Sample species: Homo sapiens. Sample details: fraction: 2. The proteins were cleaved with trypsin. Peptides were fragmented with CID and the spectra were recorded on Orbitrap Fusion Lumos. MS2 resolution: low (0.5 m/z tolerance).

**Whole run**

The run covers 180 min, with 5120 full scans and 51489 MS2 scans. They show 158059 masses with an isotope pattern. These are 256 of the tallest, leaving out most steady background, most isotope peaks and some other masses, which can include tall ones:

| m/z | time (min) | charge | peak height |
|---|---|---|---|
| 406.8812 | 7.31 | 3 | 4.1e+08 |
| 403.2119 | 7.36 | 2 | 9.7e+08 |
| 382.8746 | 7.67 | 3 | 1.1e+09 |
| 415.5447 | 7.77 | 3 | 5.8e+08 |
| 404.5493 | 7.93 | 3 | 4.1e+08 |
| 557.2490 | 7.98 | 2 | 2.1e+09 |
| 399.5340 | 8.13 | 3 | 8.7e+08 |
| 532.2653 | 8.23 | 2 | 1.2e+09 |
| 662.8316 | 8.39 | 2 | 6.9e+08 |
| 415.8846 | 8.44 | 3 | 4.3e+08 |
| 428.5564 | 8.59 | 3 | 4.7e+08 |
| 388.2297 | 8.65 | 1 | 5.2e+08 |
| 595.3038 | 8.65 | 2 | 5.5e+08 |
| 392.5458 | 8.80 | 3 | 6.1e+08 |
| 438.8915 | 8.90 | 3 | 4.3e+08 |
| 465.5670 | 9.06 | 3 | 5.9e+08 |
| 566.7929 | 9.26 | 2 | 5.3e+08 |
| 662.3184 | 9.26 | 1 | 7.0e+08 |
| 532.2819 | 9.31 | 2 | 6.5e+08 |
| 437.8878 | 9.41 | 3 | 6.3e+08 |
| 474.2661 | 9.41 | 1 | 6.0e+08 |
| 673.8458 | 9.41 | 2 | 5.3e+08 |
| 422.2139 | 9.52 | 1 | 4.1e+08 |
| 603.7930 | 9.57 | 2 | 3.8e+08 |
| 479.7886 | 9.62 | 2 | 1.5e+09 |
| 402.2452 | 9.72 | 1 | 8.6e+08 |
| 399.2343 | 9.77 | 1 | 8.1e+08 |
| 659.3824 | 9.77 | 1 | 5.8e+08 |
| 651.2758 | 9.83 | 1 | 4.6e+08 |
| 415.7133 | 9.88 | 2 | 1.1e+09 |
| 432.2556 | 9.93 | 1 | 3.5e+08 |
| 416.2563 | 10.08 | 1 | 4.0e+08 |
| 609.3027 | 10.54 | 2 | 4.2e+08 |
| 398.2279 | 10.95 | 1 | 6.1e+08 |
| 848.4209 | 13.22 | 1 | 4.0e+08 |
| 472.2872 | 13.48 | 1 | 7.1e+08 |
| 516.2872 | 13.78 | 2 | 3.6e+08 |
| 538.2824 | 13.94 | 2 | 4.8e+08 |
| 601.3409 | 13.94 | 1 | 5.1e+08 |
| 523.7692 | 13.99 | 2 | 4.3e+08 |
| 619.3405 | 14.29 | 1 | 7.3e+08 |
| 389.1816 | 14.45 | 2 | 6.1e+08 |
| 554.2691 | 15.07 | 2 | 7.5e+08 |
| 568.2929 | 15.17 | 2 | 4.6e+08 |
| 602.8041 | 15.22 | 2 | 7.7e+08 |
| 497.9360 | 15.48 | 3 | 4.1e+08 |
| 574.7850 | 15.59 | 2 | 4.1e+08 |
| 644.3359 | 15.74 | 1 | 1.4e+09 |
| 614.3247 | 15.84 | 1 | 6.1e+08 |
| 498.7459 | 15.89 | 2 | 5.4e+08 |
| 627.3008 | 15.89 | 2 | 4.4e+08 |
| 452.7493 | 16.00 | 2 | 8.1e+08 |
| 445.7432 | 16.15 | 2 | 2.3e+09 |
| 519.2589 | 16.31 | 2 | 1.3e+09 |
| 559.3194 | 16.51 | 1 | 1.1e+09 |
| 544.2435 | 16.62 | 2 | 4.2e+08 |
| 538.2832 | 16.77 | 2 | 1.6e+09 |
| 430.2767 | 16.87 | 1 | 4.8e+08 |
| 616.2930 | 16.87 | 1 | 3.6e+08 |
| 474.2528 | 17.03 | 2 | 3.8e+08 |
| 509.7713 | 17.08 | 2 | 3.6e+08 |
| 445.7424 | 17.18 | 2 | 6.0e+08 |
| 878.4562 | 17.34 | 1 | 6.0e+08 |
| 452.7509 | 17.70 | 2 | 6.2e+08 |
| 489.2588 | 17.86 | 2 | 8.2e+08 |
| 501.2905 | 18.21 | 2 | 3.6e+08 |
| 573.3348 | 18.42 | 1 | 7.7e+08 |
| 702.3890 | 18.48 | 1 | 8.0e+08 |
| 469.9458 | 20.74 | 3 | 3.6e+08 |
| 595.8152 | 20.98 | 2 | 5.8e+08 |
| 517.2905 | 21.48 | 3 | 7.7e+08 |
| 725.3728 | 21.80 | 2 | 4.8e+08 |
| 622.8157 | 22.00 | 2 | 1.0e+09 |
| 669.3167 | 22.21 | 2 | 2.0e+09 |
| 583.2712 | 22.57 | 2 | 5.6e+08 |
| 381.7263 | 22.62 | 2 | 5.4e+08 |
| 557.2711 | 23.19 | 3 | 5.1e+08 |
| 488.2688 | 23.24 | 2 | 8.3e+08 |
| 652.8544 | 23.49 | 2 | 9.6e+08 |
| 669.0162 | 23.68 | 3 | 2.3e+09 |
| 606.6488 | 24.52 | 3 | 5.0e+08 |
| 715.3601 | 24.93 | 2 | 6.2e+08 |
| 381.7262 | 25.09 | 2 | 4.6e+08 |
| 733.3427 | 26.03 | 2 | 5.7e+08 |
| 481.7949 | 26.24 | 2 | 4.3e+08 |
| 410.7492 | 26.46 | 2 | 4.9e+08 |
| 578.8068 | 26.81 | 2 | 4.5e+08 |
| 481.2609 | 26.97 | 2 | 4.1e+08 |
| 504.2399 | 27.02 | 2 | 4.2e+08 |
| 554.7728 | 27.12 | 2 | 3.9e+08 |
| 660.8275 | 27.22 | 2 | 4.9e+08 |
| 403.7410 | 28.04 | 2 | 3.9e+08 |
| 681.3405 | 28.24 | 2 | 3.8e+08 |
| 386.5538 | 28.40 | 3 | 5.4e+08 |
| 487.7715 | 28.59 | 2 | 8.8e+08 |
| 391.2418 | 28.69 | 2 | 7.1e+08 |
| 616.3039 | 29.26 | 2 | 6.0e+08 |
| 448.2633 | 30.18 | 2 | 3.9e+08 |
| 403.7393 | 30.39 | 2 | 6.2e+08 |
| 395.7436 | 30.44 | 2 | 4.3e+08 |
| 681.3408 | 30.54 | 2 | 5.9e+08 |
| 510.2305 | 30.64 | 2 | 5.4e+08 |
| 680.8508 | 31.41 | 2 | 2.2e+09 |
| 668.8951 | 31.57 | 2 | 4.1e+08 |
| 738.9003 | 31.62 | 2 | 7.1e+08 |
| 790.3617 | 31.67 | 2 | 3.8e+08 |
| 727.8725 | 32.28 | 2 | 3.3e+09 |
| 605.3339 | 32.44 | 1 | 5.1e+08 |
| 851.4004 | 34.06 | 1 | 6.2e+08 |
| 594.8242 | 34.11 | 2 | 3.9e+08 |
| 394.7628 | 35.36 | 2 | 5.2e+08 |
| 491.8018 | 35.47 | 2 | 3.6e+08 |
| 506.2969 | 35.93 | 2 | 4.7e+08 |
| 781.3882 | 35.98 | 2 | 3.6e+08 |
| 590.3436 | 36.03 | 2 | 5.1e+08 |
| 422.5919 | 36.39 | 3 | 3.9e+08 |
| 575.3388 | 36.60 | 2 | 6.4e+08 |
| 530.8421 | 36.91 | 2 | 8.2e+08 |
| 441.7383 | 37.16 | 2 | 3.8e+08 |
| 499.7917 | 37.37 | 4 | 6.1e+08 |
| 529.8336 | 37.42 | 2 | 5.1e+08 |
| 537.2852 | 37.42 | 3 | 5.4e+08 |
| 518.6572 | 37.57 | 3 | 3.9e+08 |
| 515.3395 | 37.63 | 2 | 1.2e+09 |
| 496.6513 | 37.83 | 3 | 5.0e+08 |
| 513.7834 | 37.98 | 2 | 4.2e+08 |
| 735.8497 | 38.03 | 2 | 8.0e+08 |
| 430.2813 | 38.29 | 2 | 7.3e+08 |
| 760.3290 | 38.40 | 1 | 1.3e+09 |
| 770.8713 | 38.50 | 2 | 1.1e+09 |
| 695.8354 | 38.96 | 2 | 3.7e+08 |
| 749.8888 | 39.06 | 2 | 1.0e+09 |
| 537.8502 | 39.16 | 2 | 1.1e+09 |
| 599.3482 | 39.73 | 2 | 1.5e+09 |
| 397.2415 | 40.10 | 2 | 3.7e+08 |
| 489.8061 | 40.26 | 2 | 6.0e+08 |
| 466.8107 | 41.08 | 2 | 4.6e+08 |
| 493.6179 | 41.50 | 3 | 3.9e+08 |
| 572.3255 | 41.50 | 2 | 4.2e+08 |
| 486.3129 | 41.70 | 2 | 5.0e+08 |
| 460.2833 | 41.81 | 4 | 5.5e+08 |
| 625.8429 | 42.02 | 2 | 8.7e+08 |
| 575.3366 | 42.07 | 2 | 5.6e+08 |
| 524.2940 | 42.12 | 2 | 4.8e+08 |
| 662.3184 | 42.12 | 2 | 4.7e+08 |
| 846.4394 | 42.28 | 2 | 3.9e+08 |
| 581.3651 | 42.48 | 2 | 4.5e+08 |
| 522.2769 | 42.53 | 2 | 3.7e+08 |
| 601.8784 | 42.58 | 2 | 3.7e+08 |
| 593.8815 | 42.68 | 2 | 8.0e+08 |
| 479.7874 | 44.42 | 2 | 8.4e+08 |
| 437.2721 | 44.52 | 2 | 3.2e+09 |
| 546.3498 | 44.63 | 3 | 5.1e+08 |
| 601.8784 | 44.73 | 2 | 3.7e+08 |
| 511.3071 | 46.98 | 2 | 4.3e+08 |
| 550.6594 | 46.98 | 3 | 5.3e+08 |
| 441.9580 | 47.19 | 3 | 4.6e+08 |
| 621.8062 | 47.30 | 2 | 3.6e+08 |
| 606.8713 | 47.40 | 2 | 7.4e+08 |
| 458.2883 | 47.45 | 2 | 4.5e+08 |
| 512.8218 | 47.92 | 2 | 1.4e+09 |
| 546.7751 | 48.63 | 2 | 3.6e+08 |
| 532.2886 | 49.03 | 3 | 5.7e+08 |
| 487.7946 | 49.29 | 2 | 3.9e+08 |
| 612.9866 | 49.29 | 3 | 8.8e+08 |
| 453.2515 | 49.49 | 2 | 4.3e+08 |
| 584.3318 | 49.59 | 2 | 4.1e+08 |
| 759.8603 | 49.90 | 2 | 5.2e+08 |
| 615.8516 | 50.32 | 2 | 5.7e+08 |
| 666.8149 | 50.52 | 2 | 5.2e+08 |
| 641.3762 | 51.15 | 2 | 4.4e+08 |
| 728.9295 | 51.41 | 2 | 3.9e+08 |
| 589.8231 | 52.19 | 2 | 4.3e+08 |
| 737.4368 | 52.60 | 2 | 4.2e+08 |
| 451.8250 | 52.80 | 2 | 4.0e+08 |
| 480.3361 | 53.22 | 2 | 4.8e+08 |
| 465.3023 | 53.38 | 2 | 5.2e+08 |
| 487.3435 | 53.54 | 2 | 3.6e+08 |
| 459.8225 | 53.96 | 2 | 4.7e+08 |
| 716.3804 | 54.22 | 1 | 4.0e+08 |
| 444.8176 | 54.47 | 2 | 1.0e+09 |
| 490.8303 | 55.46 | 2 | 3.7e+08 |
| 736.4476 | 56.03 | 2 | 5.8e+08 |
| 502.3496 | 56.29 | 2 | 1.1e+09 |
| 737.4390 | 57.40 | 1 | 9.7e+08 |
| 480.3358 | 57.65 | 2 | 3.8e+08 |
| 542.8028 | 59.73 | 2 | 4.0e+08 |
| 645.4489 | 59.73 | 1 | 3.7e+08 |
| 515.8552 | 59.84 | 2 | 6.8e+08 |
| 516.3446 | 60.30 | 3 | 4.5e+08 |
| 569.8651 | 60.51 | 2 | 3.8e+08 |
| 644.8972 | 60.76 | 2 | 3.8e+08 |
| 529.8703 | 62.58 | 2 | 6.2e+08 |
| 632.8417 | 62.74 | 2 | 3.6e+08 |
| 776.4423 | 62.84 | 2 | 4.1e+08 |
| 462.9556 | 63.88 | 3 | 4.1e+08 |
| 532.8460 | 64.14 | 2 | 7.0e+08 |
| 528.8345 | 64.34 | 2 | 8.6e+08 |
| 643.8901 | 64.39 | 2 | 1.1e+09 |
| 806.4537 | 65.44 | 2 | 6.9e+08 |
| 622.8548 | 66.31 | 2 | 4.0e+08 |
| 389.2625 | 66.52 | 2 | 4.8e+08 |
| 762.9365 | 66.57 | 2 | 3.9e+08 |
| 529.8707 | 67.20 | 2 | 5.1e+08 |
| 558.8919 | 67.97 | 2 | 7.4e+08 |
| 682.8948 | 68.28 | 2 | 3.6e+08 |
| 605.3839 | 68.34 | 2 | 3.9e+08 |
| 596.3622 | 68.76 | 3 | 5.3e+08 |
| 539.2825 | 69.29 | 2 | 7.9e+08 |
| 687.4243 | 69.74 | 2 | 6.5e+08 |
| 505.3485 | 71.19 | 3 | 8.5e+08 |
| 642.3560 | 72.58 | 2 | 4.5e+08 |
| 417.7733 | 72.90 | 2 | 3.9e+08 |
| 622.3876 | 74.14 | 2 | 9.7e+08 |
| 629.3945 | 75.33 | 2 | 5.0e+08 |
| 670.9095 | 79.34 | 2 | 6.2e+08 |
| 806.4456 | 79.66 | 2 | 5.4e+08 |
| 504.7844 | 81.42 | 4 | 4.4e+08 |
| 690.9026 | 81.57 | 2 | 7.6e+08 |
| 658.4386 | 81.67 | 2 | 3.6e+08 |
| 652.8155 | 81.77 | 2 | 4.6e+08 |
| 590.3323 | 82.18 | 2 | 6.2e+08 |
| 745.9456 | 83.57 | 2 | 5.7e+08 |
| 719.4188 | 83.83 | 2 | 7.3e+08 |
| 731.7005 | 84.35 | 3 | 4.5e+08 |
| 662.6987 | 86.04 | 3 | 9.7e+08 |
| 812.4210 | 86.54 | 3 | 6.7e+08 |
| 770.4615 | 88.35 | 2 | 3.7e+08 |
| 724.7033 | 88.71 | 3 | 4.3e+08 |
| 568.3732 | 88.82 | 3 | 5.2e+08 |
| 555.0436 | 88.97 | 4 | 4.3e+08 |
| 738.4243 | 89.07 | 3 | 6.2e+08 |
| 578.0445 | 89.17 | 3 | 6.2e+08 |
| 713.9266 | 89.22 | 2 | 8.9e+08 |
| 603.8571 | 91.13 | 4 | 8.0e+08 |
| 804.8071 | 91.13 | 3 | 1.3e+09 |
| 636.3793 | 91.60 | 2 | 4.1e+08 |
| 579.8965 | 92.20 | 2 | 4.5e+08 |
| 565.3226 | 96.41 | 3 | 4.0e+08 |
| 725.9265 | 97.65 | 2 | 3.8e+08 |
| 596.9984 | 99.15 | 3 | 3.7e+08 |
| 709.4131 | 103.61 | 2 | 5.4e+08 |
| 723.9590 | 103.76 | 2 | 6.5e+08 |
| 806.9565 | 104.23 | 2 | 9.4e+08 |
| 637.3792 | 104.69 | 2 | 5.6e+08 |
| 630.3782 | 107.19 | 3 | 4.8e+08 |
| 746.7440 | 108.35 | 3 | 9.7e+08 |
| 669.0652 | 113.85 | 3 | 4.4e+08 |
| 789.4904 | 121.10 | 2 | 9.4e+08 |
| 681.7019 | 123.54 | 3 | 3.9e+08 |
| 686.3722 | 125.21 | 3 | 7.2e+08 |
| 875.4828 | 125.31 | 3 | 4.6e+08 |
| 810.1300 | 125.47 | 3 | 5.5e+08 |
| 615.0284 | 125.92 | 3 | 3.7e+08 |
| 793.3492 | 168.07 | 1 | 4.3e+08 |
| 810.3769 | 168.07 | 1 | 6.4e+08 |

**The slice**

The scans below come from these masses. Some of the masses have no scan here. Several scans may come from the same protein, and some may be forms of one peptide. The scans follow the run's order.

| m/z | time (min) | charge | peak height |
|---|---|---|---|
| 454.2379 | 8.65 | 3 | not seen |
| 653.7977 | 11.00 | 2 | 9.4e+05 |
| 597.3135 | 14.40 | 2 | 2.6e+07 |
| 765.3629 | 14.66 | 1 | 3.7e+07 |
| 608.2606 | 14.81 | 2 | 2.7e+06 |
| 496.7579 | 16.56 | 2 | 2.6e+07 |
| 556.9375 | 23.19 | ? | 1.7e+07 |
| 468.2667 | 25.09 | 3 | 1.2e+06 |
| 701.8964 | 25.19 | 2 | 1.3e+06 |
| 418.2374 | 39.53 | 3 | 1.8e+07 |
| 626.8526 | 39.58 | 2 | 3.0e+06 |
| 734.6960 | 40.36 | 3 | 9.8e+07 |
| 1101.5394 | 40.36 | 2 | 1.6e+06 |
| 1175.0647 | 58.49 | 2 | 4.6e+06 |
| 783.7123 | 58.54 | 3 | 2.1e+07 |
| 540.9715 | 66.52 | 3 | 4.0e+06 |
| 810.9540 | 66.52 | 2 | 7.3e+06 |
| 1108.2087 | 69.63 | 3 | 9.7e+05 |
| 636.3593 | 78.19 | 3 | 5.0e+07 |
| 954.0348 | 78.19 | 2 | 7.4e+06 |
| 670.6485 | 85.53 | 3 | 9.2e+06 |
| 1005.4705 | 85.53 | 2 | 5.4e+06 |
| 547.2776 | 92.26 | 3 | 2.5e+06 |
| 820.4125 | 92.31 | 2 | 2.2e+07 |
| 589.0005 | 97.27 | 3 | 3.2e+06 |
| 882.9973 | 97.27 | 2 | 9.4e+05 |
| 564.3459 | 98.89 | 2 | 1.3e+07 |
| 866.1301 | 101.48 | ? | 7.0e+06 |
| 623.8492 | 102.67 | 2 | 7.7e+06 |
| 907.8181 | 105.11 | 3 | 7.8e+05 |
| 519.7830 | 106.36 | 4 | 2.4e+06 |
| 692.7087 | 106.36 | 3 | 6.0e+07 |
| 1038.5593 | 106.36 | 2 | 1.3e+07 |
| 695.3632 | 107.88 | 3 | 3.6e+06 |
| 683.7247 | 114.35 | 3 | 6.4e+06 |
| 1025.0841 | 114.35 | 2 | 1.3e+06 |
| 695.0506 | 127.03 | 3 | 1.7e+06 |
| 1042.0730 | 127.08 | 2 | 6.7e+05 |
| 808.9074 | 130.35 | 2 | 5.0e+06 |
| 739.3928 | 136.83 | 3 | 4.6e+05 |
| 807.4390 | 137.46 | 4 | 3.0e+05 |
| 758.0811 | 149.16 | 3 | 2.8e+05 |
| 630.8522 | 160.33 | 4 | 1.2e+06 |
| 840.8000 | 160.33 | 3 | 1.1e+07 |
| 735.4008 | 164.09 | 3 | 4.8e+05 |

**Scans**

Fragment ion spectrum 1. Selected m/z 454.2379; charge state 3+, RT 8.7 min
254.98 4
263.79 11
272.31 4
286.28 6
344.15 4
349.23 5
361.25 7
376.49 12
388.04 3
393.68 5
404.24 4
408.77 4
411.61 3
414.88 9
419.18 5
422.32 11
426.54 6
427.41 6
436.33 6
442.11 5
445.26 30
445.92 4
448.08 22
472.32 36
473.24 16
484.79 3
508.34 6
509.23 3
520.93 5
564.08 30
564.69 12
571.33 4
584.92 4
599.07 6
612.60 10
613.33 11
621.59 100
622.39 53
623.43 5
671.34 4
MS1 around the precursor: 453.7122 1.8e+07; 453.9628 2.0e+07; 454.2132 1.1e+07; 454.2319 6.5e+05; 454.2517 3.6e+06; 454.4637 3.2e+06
Peak labels: nothing assigned
Sequence: no peptide assigned

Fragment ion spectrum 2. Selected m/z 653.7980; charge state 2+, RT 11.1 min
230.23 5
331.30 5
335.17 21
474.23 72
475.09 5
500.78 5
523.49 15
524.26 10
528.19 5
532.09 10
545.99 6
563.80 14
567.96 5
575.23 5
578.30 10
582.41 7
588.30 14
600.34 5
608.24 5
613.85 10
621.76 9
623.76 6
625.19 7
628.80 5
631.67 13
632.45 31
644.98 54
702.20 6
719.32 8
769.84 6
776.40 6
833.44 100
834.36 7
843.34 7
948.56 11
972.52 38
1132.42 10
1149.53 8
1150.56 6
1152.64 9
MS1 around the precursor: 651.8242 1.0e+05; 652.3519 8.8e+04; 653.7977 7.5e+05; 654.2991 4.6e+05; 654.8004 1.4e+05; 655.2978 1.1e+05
Peak labels: a1 (331.30), y2 (335.17), b2 (474.23), b2 isotope (475.09), b4 (588.30), precursor-H2O++ (644.98), y6-NH3 (702.20), y6 (719.32), y7 (776.40), y8 (833.44), y8 isotope (834.36), b7 (843.34), y9 (948.56), b8 (972.52), b9 (1132.42)
Sequence: (tmt)-EDGGPGTEC(cam)R (prob. 99%)

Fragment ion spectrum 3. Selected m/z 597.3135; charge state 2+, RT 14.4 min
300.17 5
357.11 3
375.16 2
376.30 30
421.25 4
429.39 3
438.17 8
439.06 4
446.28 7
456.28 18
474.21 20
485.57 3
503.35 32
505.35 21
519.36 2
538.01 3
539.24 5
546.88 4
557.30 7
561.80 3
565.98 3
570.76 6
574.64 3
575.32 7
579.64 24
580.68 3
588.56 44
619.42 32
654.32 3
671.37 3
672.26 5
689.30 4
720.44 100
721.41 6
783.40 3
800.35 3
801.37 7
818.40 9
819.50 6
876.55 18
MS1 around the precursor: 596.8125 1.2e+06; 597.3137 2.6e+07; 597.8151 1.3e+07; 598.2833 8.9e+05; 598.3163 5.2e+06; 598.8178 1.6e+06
Peak labels: b3-H2O (300.17), b4-H2O (357.11), b4 (375.16), y1 (376.30), a5 (446.28), b5-H2O (456.28), b5 (474.21), y7++ (503.35), y2 (505.35), y8++ (546.88), b6-H2O (557.30), b6 (575.32), precursor-H2O++ (588.56), y3 (619.42), b7-H2O (671.37), b7-NH3 (672.26), b7 (689.30), y4 (720.44), y4 isotope (721.41), b8-H2O (800.35), b8-NH3 (801.37), b8 (818.40), y6 (876.55)
Sequence: TSEGVTNEK(tmt) (prob. 99%)

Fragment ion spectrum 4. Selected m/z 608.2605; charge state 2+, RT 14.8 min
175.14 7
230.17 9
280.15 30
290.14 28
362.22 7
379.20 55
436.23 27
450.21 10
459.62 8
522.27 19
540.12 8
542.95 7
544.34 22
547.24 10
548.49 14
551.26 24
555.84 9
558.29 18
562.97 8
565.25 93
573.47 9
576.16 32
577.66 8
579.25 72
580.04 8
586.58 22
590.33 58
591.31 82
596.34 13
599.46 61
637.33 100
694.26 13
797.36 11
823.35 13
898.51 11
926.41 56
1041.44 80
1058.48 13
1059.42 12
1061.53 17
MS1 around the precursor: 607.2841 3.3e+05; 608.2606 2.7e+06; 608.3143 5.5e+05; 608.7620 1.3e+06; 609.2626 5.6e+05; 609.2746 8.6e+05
Peak labels: y1 (175.14), y2 (290.14), b2 (522.27), y4 (579.25), precursor-H2O++ (599.46), b3 (637.33), y5 (694.26), b4 (797.36), y6 (823.35), b5 (926.41), b6 (1041.44)
Sequence: (tmt)-YEDC(cam)EDR (prob. 99%)

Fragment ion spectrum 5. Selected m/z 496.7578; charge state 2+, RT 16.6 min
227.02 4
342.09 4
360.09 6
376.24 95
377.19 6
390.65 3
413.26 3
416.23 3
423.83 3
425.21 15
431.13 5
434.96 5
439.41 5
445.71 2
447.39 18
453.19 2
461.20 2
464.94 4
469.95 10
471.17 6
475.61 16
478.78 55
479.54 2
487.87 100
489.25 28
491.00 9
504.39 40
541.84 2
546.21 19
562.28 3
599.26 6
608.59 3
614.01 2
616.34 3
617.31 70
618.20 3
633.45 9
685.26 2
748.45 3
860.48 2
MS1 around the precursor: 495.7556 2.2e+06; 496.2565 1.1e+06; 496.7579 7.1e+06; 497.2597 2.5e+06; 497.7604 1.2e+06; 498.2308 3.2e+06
Peak labels: b3-H2O (342.09), b3 (360.09), y1 (376.24), y1 isotope (377.19), y6++ (425.21), y2 (447.39), a4 (461.20), precursor-H2O++ (487.87), b4 (489.25), y3 (504.39), b5 (546.21), b6-H2O (599.26), y4-NH3 (616.34), b6 (617.31), b6 isotope (618.20), y4 (633.45), y5 (748.45)
Sequence: (ac)-TTDEGAK(tmt) (prob. 99%)

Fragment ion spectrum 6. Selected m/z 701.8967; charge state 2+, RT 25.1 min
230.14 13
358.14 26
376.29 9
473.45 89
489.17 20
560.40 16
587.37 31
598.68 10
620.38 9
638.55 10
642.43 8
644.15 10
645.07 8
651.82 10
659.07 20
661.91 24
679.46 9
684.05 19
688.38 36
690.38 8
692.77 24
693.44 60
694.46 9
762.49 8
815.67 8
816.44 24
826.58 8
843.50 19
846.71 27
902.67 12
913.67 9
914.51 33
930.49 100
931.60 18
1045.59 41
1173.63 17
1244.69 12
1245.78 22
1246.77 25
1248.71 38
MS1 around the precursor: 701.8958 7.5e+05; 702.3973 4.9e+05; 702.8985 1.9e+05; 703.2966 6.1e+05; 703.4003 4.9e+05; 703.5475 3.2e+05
Peak labels: b1 or y4++ (358.14), y1 (376.29), y2 (473.45), b2 (489.17), b3 (560.40), y3 (587.37), b4 (688.38), precursor-H2O++ (692.77), b5 (816.44), y5-NH3 (826.58), y5 (843.50), y6 (914.51), b6 (930.49), b6 isotope (931.60), y7 (1045.59)
Sequence: (tmt)-QMAQQNPK(tmt) (prob. 99%)

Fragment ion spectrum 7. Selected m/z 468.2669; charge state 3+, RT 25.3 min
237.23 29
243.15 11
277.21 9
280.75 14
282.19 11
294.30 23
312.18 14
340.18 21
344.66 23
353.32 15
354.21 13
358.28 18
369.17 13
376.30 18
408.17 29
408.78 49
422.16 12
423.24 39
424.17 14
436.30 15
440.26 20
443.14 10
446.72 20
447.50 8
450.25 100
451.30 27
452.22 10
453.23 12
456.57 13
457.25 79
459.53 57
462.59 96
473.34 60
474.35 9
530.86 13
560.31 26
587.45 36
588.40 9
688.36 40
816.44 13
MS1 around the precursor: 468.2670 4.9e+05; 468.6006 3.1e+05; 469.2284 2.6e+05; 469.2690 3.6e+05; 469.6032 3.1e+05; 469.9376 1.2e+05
Same neutral mass as scan 6, at another charge and at about the same time. The peaks in common include that scan's b3, b4, b5, y1, y2 and y3.
Peak labels: y2++ (237.23), y3++ (294.30), b4++ (344.66), b1 or y4++ (358.28), y1 (376.30), b5++ (408.78), y5++ (422.16), precursor-H2O+++ (462.59), y2 (473.34), y2 isotope (474.35), b3 (560.31), y3 (587.45), y3 isotope (588.40), b4 (688.36), b5 (816.44)
Sequence: (tmt)-QMAQQNPK(tmt) (prob. 99%)

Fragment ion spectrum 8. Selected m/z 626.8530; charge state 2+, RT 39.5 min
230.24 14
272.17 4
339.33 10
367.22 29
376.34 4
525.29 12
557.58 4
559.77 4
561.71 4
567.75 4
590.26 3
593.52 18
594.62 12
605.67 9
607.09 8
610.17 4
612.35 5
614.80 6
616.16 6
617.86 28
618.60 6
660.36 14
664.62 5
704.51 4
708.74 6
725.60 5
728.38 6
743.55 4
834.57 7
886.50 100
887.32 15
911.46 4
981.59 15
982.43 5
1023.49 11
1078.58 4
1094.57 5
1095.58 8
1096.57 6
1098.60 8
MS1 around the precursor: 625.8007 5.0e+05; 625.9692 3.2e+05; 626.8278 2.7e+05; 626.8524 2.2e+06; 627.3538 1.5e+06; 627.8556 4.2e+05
Peak labels: y2 (272.17), a1 (339.33), b1 (367.22), b3 (593.52), precursor-H2O++ (617.86), y5 (660.36), b4-NH3 (704.51), b5 (834.57), y7 (886.50), y7 isotope (887.32), b6 (981.59), b6 isotope (982.43), b7 (1078.58)
Sequence: (tmt)-HPEQIFPR (prob. 98%)

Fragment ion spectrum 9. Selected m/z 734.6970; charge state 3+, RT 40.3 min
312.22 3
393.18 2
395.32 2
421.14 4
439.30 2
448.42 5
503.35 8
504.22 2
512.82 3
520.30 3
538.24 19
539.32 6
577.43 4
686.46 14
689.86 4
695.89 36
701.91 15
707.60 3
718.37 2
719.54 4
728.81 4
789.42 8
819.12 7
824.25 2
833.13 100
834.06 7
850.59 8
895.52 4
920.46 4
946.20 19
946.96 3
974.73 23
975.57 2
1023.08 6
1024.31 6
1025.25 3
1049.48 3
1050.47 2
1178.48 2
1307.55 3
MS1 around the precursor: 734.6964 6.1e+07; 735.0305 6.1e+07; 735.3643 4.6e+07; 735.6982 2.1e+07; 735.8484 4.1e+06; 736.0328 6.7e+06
Peak labels: y3 (312.22), y6++ (448.42), b3 (503.35), b3 isotope (504.22), y7++ (512.82), y5-H2O (520.30), y5 (538.24), y5 isotope (539.32), y8++ (577.43), b15+++ (695.89), y10++ (707.60), b5 (718.37), precursor-H2O+++ (728.81), b6 (789.42), b11++ (833.13), y13++ (850.59), y6 (895.52), b7 (920.46), b13++ (946.20), b14++ (974.73), b8 (1049.48), b8 isotope (1050.47), b9 (1178.48), b10 (1307.55)
Sequence: (tmt)-GTDSQAMEEEK(tmt)PEGHV (prob. 99%)

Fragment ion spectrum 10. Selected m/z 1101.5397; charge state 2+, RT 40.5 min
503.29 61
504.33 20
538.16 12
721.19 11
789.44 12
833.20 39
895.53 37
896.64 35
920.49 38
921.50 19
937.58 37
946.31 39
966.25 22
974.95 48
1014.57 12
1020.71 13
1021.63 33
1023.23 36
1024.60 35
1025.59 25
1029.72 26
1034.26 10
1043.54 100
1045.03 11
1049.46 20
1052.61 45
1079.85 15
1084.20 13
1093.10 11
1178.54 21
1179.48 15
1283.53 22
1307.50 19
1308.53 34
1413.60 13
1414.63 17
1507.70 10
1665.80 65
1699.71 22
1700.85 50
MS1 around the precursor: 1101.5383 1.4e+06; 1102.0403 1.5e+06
Same neutral mass as scan 9, at another charge and at about the same time. The peaks in common include scan 9's b7, b8, b9, b10, b11++, b14++, y5 and y6.
Peak labels: b3 (503.29), b3 isotope (504.33), y5 (538.16), b6 (789.44), b11++ (833.20), y6 (895.53), b7 (920.49), b7 isotope (921.50), b14++ (974.95), y7 (1024.60), y7 isotope (1025.59), b8 (1049.46), b9 (1178.54), b9 isotope (1179.48), b10 (1307.50), y10 (1413.60), y13 (1699.71)
Sequence: (tmt)-GTDSQAMEEEK(tmt)PEGHV (prob. 99%)

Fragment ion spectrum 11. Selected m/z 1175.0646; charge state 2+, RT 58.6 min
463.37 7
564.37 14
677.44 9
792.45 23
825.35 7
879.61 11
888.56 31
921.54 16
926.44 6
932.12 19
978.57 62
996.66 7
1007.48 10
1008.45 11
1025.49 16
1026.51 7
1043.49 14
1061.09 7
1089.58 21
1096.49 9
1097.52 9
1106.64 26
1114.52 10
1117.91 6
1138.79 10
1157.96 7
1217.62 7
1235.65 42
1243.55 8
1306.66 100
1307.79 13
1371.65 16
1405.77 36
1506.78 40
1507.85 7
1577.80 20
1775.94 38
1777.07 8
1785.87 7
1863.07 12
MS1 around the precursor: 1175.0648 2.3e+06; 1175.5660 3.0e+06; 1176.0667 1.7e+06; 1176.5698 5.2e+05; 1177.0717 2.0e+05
Peak labels: y2 (463.37), y3 (564.37), y4 (677.44), y5 (792.45), b8-H2O (825.35), y15-H2O++ (879.61), y15++ (888.56), y6 (921.54), b9-H2O (926.44), y16++ (932.12), y7 (978.57), y17++ (996.66), b10-H2O (1025.49), b10 (1043.49), y18++ (1061.09), y8-NH3 (1089.58), b11-H2O (1096.49), b11-NH3 (1097.52), y8 (1106.64), b11 (1114.52), y19++ (1117.91), y9-H2O (1217.62), y9 (1235.65), b12 (1243.55), y10 (1306.66), y10 isotope (1307.79), b13 (1371.65), y11 (1405.77), y12 (1506.78), y12 isotope (1507.85), y13 (1577.80), y15 (1775.94), y15 isotope (1777.07), b17 (1785.87), y16 (1863.07)
Sequence: NNEESPTATVAEQGEDITSK(tmt) (prob. 99%)

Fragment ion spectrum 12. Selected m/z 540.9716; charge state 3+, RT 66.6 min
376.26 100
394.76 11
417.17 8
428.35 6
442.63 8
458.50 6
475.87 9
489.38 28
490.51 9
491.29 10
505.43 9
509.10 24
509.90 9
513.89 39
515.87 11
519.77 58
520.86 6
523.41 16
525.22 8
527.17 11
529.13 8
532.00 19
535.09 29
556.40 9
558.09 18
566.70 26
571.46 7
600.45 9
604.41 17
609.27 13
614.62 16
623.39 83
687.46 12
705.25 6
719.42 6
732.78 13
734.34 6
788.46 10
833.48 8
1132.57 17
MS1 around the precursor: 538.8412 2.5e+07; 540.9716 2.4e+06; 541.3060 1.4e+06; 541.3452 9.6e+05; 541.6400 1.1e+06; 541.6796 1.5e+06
Peak labels: y1 (376.26), b5++ (394.76), y5++ (417.17), b2 (428.35), y2 (489.38), y2 isotope (490.51), precursor-H2O+++ (535.09), b3 (556.40), b8++ (566.70), y3 (604.41), b9-H2O++ (614.62), b9++ (623.39), b4 (687.46), y4 (719.42), b5 (788.46), y5 (833.48), b8 (1132.57)
Sequence: (tmt)-VVQMTNDDIK(tmt) (prob. 99%)

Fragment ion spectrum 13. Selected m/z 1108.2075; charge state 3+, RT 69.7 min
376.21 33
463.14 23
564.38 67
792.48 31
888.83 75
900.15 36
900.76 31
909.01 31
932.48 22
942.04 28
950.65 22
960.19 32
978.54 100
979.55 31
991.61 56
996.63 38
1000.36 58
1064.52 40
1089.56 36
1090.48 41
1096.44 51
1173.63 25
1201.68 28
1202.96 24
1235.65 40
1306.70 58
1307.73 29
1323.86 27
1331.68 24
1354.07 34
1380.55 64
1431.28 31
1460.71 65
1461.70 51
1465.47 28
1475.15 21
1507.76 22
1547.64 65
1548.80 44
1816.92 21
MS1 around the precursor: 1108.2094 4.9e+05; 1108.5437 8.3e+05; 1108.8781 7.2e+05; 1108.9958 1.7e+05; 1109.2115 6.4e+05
Relative to scan 11, this peptide measures about 973.49 Da heavier. The peaks in common include scan 11's y2, y3, y5, y7, y9, y10, y15++ and y17++.
Peak labels: y1 (376.21), y2 (463.14), y3 (564.38), y5 (792.48), y15++ (888.83), b15-H2O++ (900.15), b15++ (909.01), b16-H2O++ (950.65), y7 (978.54), y7 isotope (979.55), y17++ (996.63), y8-NH3 (1089.56), b21++ (1201.68), y9 (1235.65), y10 (1306.70), y10 isotope (1307.73), b23++ (1323.86), b10 (1331.68), y21++ (1354.07), b24++ (1380.55), b11 (1460.71), b11 isotope (1461.70), b26-H2O++ (1465.47), b12 (1547.64), b12 isotope (1548.80), b15 (1816.92)
Sequence: (ac)-TTDEGAK(tmt)NNEESPTATVAEQGEDITSK(tmt) (prob. 99%)

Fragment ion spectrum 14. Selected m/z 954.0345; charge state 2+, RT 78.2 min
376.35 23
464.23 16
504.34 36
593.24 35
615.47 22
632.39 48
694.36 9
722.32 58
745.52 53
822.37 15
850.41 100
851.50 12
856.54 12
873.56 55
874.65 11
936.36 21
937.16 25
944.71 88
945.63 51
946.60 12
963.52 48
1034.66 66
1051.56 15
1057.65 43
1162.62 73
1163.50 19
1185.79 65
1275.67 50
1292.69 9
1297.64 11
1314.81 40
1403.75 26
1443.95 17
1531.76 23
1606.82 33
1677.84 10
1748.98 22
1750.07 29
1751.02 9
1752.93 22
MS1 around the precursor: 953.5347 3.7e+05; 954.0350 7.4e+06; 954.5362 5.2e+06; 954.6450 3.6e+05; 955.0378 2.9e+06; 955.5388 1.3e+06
Peak labels: y1 (376.35), b2 (464.23), y2 (504.34), b3 (593.24), y3-NH3 (615.47), y3 (632.39), a4 (694.36), b4 (722.32), y4 (745.52), a5 (822.37), b5 (850.41), b5 isotope (851.50), y5-NH3 (856.54), y5 (873.56), y5 isotope (874.65), y6 (944.71), y6 isotope (945.63), b6 (963.52), b7 (1034.66), y7 (1057.65), b8 (1162.62), b8 isotope (1163.50), y8 (1185.79), b9 (1275.67), y9-NH3 (1297.64), y9 (1314.81), b10 (1403.75), y10 (1443.95), b11 (1531.76), y11 (1606.82)
Sequence: (tmt)-AYEEQLAQLQQK(tmt) (prob. 99%)

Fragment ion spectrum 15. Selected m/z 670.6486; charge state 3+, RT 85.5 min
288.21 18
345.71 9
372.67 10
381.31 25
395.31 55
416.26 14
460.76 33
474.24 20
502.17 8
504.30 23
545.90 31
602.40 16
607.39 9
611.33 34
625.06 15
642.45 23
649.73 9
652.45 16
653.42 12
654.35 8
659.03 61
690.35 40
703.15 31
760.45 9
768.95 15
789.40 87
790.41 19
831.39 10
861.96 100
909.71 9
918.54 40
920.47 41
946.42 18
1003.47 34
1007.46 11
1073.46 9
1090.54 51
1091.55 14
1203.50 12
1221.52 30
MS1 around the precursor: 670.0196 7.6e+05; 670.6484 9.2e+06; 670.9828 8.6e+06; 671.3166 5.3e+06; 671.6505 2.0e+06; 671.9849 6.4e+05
Peak labels: y2 (288.21), b4++ (345.71), b5++ (395.31), b2 (416.26), b6++ (460.76), y3 (474.24), y8++ (502.17), b7++ (504.30), y9++ (545.90), y10-H2O++ (602.40), y10++ (611.33), b4 (690.35), b12++ (768.95), b5 (789.40), b5 isotope (790.41), y6 (831.39), b13++ (861.96), b14++ (918.54), b6 (920.47), y7 (946.42), y8 (1003.47), b7 (1007.46), y9-NH3 (1073.46), y9 (1090.54), y9 isotope (1091.55), y10-H2O (1203.50), y10 (1221.52)
Sequence: (tmt)-SVC(cam)NVMSGDQDNWLR (prob. 99%)

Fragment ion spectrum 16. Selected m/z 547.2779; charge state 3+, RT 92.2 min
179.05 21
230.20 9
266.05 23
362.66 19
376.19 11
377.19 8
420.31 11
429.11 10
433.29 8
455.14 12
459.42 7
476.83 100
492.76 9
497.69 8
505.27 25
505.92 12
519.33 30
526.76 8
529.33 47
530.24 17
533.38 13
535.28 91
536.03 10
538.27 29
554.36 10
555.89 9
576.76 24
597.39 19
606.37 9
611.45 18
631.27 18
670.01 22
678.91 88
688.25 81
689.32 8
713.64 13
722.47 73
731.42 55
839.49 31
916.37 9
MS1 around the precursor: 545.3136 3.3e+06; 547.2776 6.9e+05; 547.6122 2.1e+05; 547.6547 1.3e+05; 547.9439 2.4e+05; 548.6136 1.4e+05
Peak labels: y1 (179.05), y2 (266.05), b7++ (420.31), y3 (429.11), b3 (455.14), b8++ (476.83), b9++ (505.27), y4 (530.24), b4 (554.36), b10++ (555.89), b11-H2O++ (597.39), b11++ (606.37), b5 (611.45), y5 (631.27), b12-H2O++ (678.91), y6 (688.25), y6 isotope (689.32), b13-H2O++ (722.47), b13++ (731.42), b7 (839.49), y8 (916.37)
Sequence: (tmt)-GPAVGIDLGTTYSC(cam) (prob. 99%)

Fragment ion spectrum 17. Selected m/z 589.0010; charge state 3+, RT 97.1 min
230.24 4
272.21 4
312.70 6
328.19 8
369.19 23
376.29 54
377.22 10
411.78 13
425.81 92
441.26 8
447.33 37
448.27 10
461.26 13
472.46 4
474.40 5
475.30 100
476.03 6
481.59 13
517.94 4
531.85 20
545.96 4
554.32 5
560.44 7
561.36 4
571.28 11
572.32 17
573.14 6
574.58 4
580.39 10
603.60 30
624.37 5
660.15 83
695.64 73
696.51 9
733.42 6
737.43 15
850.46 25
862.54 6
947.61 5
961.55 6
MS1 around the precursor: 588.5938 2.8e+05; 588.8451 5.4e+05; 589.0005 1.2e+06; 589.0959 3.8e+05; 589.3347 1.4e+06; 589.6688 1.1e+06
Peak labels: y1 (376.29), y1 isotope (377.22), y2 (447.33), y2 isotope (448.27), b7-H2O++ (472.46), b7++ (481.59), y3 (560.44), b9++ (603.60), b10++ (660.15), b11++ (695.64), b6 (862.54), b7 (961.55)
Sequence: (tmt)-NGYQGLVDELAK(tmt) (prob. 90%)

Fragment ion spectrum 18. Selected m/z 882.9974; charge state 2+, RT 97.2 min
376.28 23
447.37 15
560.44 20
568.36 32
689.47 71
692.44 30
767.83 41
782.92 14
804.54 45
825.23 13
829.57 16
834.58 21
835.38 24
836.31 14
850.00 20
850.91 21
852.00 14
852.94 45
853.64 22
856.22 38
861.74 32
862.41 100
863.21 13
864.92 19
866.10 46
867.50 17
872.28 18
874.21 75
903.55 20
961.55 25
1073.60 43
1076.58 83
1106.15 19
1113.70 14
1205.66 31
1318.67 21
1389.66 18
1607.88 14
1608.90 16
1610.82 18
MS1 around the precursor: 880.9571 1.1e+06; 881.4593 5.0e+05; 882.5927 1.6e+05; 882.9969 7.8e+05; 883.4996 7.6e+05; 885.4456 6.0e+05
The same neutral mass as scan 17, at another charge and at about the same time. Shared peaks include that scan's b6, b7, y1, y2 and y3.
Peak labels: y1 (376.28), y2 (447.37), y3 (560.44), y4 (689.47), b4 (692.44), y5 (804.54), b6 (862.41), b6 isotope (863.21), precursor-H2O++ (874.21), y6 (903.55), b7 (961.55), y8 (1073.60), b8 (1076.58), b9 (1205.66), b10 (1318.67), b11 (1389.66)
Sequence: (tmt)-NGYQGLVDELAK(tmt) (prob. 99%)

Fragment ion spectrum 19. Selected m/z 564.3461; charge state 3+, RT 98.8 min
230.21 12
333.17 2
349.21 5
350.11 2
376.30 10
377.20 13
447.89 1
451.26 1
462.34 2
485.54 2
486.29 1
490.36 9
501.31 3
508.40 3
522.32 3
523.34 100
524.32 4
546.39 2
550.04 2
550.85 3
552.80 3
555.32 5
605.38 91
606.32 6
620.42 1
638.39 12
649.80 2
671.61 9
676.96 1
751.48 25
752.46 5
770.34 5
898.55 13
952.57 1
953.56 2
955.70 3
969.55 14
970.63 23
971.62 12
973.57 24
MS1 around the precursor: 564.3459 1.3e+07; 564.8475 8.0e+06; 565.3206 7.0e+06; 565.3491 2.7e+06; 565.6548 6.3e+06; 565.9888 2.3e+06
Peak labels: nothing assigned
Sequence: unassigned

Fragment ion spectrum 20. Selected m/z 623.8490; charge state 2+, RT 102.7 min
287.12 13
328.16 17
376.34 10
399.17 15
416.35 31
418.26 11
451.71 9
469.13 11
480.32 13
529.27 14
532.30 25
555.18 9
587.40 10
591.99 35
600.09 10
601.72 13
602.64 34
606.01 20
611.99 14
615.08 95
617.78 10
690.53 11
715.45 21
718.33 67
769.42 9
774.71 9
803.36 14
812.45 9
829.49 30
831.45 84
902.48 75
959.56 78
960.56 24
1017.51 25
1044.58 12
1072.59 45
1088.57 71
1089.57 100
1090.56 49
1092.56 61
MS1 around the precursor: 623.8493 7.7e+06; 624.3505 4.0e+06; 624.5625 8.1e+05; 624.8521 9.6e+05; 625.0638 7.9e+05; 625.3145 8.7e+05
Peak labels: b1 (287.12), y3-NH3 (328.16), y4-NH3 (399.17), y4 (416.35), b2 (418.26), y5 (529.27), b3 (532.30), precursor-H2O++ (615.08), y6 (715.45), b4 (718.33), y7-NH3 (812.45), y7 (829.49), b5 (831.45), b6 (902.48), b7 (959.56), y8 (960.56), a8 (1044.58), b8 (1072.59)
Sequence: (tmt)-GMNWLAGLR (prob. 99%)

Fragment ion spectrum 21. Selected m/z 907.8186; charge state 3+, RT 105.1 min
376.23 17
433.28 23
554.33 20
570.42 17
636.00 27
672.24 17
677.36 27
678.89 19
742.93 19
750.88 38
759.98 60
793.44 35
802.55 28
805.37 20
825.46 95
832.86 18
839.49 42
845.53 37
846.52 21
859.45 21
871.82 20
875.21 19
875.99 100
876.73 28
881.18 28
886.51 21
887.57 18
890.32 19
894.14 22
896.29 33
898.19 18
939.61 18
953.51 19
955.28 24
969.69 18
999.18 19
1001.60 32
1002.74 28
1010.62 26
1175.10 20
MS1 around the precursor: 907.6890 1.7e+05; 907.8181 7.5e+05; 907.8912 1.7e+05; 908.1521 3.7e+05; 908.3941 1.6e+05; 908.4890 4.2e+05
Peak labels: y1 (376.23), y2 (433.28), b4 (554.33), y3 (570.42), b12-H2O++ (678.89), b14-H2O++ (802.55), b7 (839.49), y5 (845.53), y5 isotope (846.52), y7 (1001.60)
Sequence: (tmt)-GPAVGIDLGTTYSC(cam)VGVFQHGK(tmt) (prob. 90%)

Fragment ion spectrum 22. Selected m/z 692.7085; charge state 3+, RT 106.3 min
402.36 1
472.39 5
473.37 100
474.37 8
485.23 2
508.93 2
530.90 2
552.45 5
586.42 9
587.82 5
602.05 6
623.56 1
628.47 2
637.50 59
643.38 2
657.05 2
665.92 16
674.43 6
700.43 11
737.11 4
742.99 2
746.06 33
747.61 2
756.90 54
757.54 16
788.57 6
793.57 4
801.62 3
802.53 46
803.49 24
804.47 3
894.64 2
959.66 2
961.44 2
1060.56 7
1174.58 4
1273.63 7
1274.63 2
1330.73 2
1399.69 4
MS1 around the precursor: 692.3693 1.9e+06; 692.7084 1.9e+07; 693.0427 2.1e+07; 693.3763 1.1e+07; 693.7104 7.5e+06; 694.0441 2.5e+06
Peak labels: b7-H2O++ (472.39), y2 (473.37), y2 isotope (474.37), y7++ (508.93), y3 or b3 (586.42), b9++ (587.82), b10-H2O++ (628.47), b10++ (637.50), b4 (643.38), b11-H2O++ (657.05), b11++ (665.92), b5 (700.43), y12++ or b12++ (746.06), b6 (801.62), b13++ or y13++ (802.53), y5 (803.49), y5 isotope (804.47), b7 (961.44), b8 (1060.56), b9 (1174.58), b10 (1273.63), b10 isotope (1274.63), b11 (1330.73)
Sequence: (tmt)-WGLGGTC(cam)VNVGC(cam)IPK(tmt) (prob. 99%)

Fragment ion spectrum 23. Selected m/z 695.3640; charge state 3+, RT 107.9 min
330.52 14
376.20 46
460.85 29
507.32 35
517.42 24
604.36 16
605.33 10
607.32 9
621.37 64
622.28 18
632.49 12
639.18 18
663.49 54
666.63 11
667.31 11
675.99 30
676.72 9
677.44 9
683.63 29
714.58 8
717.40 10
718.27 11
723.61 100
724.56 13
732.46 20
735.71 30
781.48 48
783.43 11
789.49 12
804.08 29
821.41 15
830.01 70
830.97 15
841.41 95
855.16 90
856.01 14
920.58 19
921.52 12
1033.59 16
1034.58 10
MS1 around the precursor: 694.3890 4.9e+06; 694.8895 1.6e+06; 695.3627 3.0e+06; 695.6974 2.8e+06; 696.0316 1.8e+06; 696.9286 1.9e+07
Peak labels: y1 (376.20), y2 (507.32), b7++ or y7-H2O++ (517.42), y3-NH3 (604.36), y3 (621.37), y3 isotope (622.28), y9++ or b9++ (632.49), b10++ (675.99), y4-NH3 (717.40), b11-H2O++ (723.61), b11++ (732.46), b12++ (789.49), b5 or y5 (821.41), b13++ (855.16), b6 (920.58), b6 isotope (921.52), b7 (1033.59), b7 isotope (1034.58)
Sequence: (tmt)-YMAPEVLDDSINMK(tmt) (prob. 90%)

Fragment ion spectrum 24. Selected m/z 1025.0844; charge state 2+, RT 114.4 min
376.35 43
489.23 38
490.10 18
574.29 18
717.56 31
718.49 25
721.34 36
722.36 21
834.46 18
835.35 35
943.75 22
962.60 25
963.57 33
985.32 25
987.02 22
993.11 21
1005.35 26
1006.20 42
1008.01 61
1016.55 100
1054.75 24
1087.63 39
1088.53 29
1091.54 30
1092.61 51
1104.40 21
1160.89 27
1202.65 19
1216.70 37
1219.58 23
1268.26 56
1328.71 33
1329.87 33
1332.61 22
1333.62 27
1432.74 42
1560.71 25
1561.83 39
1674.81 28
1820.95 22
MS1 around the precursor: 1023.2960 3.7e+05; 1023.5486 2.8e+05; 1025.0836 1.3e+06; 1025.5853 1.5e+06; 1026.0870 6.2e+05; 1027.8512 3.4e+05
Peak labels: y1 (376.35), y2 (489.23), b3 (574.29), y4 (717.56), b4 (721.34), b4 isotope (722.36), b5 (834.46), b6 (962.60), precursor-H2O++ (1016.55), y7 (1087.63), y7 isotope (1088.53), b7 (1091.54), b8-NH3 (1202.65), b8 (1219.58), y9 (1328.71), y9 isotope (1329.87), b9 (1332.61), b11 (1560.71)
Sequence: (tmt)-ENTFLQEQLVELK(tmt) (prob. 99%)

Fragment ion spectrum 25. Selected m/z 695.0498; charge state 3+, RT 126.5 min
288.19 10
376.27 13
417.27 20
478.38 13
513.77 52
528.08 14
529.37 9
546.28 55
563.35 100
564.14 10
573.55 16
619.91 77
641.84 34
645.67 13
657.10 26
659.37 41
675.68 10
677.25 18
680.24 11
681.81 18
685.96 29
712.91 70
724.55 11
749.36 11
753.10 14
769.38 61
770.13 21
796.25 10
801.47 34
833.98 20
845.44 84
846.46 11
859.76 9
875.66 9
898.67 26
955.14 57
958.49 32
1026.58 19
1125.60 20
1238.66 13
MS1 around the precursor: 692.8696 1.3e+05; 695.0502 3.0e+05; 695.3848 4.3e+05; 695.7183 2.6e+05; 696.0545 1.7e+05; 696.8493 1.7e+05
Peak labels: y2 (288.19), y3 (417.27), b8++ (478.38), b9++ (513.77), y8++ (529.37), y4 (546.28), b10++ (563.35), b11++ (619.91), y11++ (641.84), y5 (659.37), b12++ (712.91), b13++ (769.38), b6 (801.47), b14++ (833.98), y6 (845.44), y6 isotope (846.46), b15++ (898.67), b16++ (955.14), y7 (958.49), b9 (1026.58), b10 (1125.60), b11 (1238.66)
Sequence: (tmt)-AQVTGDPGAVLWLEEIR (prob. 99%)

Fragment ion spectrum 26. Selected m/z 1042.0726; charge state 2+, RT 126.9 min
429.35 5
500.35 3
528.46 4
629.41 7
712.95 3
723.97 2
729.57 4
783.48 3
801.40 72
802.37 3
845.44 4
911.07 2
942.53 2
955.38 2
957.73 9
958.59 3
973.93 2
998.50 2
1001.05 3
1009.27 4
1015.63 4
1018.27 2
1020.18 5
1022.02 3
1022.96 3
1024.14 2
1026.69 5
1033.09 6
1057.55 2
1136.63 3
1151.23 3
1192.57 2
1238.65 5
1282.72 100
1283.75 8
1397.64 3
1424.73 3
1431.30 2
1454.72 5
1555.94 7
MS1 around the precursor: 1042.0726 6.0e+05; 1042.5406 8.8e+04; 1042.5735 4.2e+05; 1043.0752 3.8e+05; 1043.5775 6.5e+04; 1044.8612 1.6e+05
The same neutral mass as scan 25, in a different charge state and at about the same time. Shared peaks include scan 25's b6, b9, b11 and y6.
Peak labels: b2 (429.35), a3 (500.35), b4 (629.41), b6-H2O (783.48), b6 (801.40), b6 isotope (802.37), y6 (845.44), b8 (955.38), a9 (998.50), b9 (1026.69), precursor-H2O++ (1033.09), y8 (1057.55), b11 (1238.65), y11 (1282.72), y11 isotope (1283.75), y12 (1397.64), b12 (1424.73), y13 (1454.72), y14 (1555.94)
Sequence: (tmt)-AQVTGDPGAVLWLEEIR (prob. 99%)

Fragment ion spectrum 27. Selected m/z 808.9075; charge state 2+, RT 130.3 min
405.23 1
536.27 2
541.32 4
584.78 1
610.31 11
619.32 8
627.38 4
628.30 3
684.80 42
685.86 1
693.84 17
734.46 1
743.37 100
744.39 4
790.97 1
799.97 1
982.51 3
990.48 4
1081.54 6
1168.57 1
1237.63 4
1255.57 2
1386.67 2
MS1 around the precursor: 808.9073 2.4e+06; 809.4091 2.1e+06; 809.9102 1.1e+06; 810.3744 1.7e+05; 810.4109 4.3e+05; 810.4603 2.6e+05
Peak labels: y5 (536.27), b3-NH3 (610.31), b3 (627.38), b10++ (693.84), b6 (982.51), y9 (990.48), b7 (1081.54), b8 (1168.57), b9-H2O (1237.63), b9 (1255.57), b10 (1386.67)
Sequence: (tmt)-SFYPEEVSSMVL (prob. 90%)

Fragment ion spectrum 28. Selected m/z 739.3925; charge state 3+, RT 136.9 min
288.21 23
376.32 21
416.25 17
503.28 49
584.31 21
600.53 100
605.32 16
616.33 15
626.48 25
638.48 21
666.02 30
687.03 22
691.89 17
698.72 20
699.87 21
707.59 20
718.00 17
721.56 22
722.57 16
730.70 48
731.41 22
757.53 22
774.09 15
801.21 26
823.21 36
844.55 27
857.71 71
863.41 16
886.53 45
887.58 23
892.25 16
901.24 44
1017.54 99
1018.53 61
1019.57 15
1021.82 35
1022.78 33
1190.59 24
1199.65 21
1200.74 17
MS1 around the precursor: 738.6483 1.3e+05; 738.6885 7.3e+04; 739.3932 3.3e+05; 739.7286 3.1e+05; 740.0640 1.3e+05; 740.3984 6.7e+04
Peak labels: y2 (288.21), y3 (416.25), y4 (503.28), y10++ (600.53), y5 (616.33), b4-H2O (626.48), y11++ (666.02), b10++ (687.03), y12-H2O++ (721.56), y12++ (730.70), y6 (731.41), b5 (757.53), b12++ (801.21), y7 (844.55), b13++ (857.71), b6 (886.53), b6 isotope (887.58), b14-H2O++ (892.25), b14++ (901.24), b7 (1017.54), b7 isotope (1018.53), b16++ (1021.82), y10 (1199.65), y10 isotope (1200.74)
Sequence: (tmt)-LDVSIEMPEELDISQLR (prob. 99%)

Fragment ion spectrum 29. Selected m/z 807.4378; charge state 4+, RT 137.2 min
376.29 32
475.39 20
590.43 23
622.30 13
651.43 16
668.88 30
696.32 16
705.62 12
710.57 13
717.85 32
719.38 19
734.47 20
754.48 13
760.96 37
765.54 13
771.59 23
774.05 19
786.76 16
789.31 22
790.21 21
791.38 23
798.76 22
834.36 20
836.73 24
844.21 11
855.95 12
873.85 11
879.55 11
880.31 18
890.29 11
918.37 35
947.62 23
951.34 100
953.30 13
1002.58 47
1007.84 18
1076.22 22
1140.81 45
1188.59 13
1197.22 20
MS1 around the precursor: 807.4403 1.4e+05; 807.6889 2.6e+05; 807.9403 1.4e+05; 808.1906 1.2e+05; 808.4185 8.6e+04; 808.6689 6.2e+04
Peak labels: y1 (376.29), y2 (475.39), y3 (590.43), b11++ (651.43), y4 (719.38), y5 (834.36), y6 (947.62), b15++ (1002.58), b16++ (1076.22), b17++ (1140.81), b10 (1188.59), b18++ (1197.22)
Sequence: (tmt)-LAIGVEGGFDLSEEK(tmt)FELDEDVK(tmt) (prob. 99%)

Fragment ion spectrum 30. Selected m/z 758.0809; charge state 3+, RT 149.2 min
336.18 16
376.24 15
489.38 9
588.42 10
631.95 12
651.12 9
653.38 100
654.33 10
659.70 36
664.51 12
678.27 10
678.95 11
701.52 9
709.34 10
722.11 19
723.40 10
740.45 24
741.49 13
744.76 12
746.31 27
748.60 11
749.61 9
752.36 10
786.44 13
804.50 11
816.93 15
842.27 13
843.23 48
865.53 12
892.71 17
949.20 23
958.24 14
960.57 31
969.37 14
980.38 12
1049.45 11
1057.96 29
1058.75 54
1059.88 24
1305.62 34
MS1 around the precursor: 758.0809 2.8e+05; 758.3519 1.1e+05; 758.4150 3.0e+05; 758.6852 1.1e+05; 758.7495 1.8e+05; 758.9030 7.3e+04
Peak labels: y1 (376.24), y2 (489.38), y3 or b3 (588.42), b10++ or y10++ (678.27), b4 (701.52), y11++ (722.11), precursor-H2O+++ (752.36), y12++ or y5-H2O (786.44), y5 (804.50), y13++ or b13++ (843.23), b14++ (892.71), b15++ or y15-H2O++ (949.20), y15++ (958.24)
Sequence: (tmt)-QTELESLSSELSEVLK(tmt) plus a sodium ion in place of a proton (+21.982 Da), site not determined (prob. 90%)

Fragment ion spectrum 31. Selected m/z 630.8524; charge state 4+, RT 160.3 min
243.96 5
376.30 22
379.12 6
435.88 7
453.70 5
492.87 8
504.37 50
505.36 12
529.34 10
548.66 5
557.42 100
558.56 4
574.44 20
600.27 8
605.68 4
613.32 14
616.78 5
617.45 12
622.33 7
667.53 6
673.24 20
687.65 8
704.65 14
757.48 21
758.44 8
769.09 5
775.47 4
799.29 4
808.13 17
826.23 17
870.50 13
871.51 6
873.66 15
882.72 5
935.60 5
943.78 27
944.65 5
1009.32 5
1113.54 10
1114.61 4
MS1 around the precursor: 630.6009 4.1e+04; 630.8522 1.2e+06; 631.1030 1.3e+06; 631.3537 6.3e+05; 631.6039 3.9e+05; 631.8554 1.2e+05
Peak labels: y1 (376.30), y6++ (453.70), y2 (504.37), y2 isotope (505.36), b3 (529.34), b8++ (557.42), y8++ (574.44), y3 (617.45), b10++ (687.65), y10++ (704.65), b5 (757.48), y11++ (769.09), y5 (775.47), b12++ (808.13), y12++ (826.23), b6 (870.50), b6 isotope (871.51), b13++ or y13-H2O++ (873.66), y13++ (882.72), b15-H2O++ (943.78), b16++ (1009.32), b8 (1113.54), b8 isotope (1114.61)
Sequence: (tmt)-NGQVELNEFLQLMSAIQK(tmt) (prob. 99%)

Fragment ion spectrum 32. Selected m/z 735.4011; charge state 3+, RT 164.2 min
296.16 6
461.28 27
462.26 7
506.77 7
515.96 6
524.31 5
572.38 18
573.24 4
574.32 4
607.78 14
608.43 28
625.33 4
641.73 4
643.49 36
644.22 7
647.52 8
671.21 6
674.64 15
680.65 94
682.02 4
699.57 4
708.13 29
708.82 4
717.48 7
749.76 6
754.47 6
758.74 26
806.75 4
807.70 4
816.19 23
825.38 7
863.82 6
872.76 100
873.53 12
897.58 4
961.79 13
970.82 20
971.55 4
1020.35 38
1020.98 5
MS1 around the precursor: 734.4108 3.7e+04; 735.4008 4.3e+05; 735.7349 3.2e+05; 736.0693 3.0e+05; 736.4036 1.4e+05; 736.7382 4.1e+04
Peak labels: y4 (461.28), y4 isotope (462.26), b9++ or a4 (572.38), y5 (574.32), b10++ (607.78), b11++ (643.49), b12++ (708.13), b13++ (758.74), b14++ (816.19), b15++ (872.76), b17-H2O++ (961.79), b17++ (970.82), b18++ (1020.35)
Sequence: (tmt)-ALEGTLSELAAETDLPVVF (prob. 60%)

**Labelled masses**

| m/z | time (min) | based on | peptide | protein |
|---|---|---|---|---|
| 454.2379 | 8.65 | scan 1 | unlabelled | - |
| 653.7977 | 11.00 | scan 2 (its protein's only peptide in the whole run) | (tmt)-EDGGPGTEC(cam)R | SZT2 (rests on one peptide) |
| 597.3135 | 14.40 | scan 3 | TSEGVTNEK(tmt) | FKBP5 |
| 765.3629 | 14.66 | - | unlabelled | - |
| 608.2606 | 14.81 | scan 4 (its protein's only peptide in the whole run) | (tmt)-YEDC(cam)EDR | TFAP2A (rests on one peptide) |
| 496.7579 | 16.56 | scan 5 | (ac)-TTDEGAK(tmt) | FKBP5 |
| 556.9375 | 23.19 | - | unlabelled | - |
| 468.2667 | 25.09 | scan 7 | (tmt)-QMAQQNPK(tmt) | SOX15 |
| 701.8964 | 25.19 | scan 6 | (tmt)-QMAQQNPK(tmt) | SOX15 |
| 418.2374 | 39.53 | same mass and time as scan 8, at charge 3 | (tmt)-HPEQIFPR | MRPS9 |
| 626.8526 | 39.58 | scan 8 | (tmt)-HPEQIFPR | MRPS9 |
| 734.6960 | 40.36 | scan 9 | (tmt)-GTDSQAMEEEK(tmt)PEGHV | FKBP5 |
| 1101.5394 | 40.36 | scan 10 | (tmt)-GTDSQAMEEEK(tmt)PEGHV | FKBP5 |
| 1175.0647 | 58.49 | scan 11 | NNEESPTATVAEQGEDITSK(tmt) | FKBP5 |
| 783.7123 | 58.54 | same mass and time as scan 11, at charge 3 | NNEESPTATVAEQGEDITSK(tmt) | FKBP5 |
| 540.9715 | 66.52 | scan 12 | (tmt)-VVQMTNDDIK(tmt) | EPHA2 |
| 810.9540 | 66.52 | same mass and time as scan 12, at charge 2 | (tmt)-VVQMTNDDIK(tmt) | EPHA2 |
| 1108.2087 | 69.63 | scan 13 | (ac)-TTDEGAK(tmt)NNEESPTATVAEQGEDITSK(tmt) | FKBP5 |
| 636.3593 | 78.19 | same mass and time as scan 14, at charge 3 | (tmt)-AYEEQLAQLQQK(tmt) | GOLGA4 |
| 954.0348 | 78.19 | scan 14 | (tmt)-AYEEQLAQLQQK(tmt) | GOLGA4 |
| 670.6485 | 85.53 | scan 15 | (tmt)-SVC(cam)NVMSGDQDNWLR | EPHA2 |
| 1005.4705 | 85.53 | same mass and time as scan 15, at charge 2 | (tmt)-SVC(cam)NVMSGDQDNWLR | EPHA2 |
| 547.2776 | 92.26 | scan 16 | (tmt)-GPAVGIDLGTTYSC(cam) | HSPA8 |
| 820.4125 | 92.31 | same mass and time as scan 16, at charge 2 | (tmt)-GPAVGIDLGTTYSC(cam) | HSPA8 |
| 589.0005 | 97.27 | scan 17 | (tmt)-NGYQGLVDELAK(tmt) | IQGAP3 |
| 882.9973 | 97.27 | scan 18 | (tmt)-NGYQGLVDELAK(tmt) | IQGAP3 |
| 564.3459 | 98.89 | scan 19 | unlabelled | - |
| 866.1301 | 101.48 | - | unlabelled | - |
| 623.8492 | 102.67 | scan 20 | (tmt)-GMNWLAGLR | WDR6 |
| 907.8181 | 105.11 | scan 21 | (tmt)-GPAVGIDLGTTYSC(cam)VGVFQHGK(tmt) | HSPA8 |
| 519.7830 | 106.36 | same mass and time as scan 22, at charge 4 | (tmt)-WGLGGTC(cam)VNVGC(cam)IPK(tmt) | TXNRD1 (or a close relative) |
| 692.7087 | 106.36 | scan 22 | (tmt)-WGLGGTC(cam)VNVGC(cam)IPK(tmt) | TXNRD1 (or a close relative) |
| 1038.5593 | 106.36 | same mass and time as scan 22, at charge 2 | (tmt)-WGLGGTC(cam)VNVGC(cam)IPK(tmt) | TXNRD1 (or a close relative) |
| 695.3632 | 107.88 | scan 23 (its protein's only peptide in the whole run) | (tmt)-YMAPEVLDDSINMK(tmt) | TGFBR1 (rests on one peptide) |
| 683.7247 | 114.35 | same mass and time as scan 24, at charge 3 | (tmt)-ENTFLQEQLVELK(tmt) | GOLGA4 |
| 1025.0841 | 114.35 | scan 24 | (tmt)-ENTFLQEQLVELK(tmt) | GOLGA4 |
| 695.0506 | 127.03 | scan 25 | (tmt)-AQVTGDPGAVLWLEEIR | IQGAP3 |
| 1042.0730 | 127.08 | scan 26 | (tmt)-AQVTGDPGAVLWLEEIR | IQGAP3 |
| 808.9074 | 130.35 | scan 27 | (tmt)-SFYPEEVSSMVL | HSPA8 |
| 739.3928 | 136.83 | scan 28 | (tmt)-LDVSIEMPEELDISQLR | USP5 |
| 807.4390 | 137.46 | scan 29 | (tmt)-LAIGVEGGFDLSEEK(tmt)FELDEDVK(tmt) | USP5 |
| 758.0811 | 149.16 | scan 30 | (tmt)-QTELESLSSELSEVLK(tmt) with a sodium ion in place of a proton (+21.982 Da); the site is not settled | GOLGA4 |
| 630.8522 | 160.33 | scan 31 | (tmt)-NGQVELNEFLQLMSAIQK(tmt) | GPD2 |
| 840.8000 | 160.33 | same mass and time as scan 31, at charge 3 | (tmt)-NGQVELNEFLQLMSAIQK(tmt) | GPD2 |
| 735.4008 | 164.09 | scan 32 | (tmt)-ALEGTLSELAAETDLPVVF (uncertain) | TXNRD1, if the peptide is right |

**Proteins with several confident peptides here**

- Scans 3, 5, 9, 10, 11 and 13: 5 peptides of Peptidyl-prolyl cis-trans isomerase FKBP5 (FKBP5, Q13451). These scans cover residues 2-28 and 433-457 of its 457 residues.
- Scans 12 and 15: 2 peptides of Ephrin type-A receptor 2 (EPHA2, P29317). These scans cover residues 68-82 and 936-945 of its 976 residues.
- Scans 14, 24 and 30: 3 peptides of Golgin subfamily A member 4 (GOLGA4, Q13439). These scans cover residues 683-698, 816-827 and 1149-1161 of its 2230 residues.
- Scans 16, 21 and 27: 3 peptides of Heat shock cognate 71 kDa protein (HSPA8, P11142). These scans cover residues 4-25 and 113-124 of its 646 residues.
- Scans 17, 18, 25 and 26: 2 peptides of Ras GTPase-activating-like protein IQGAP3 (IQGAP3, Q86VI3). These scans cover residues 577-593 and 1457-1468 of its 1631 residues.
- Scans 28 and 29: 2 peptides of Ubiquitin carboxyl-terminal hydrolase 5 (USP5, P45974). These scans cover residues 99-121 and 587-603 of its 858 residues.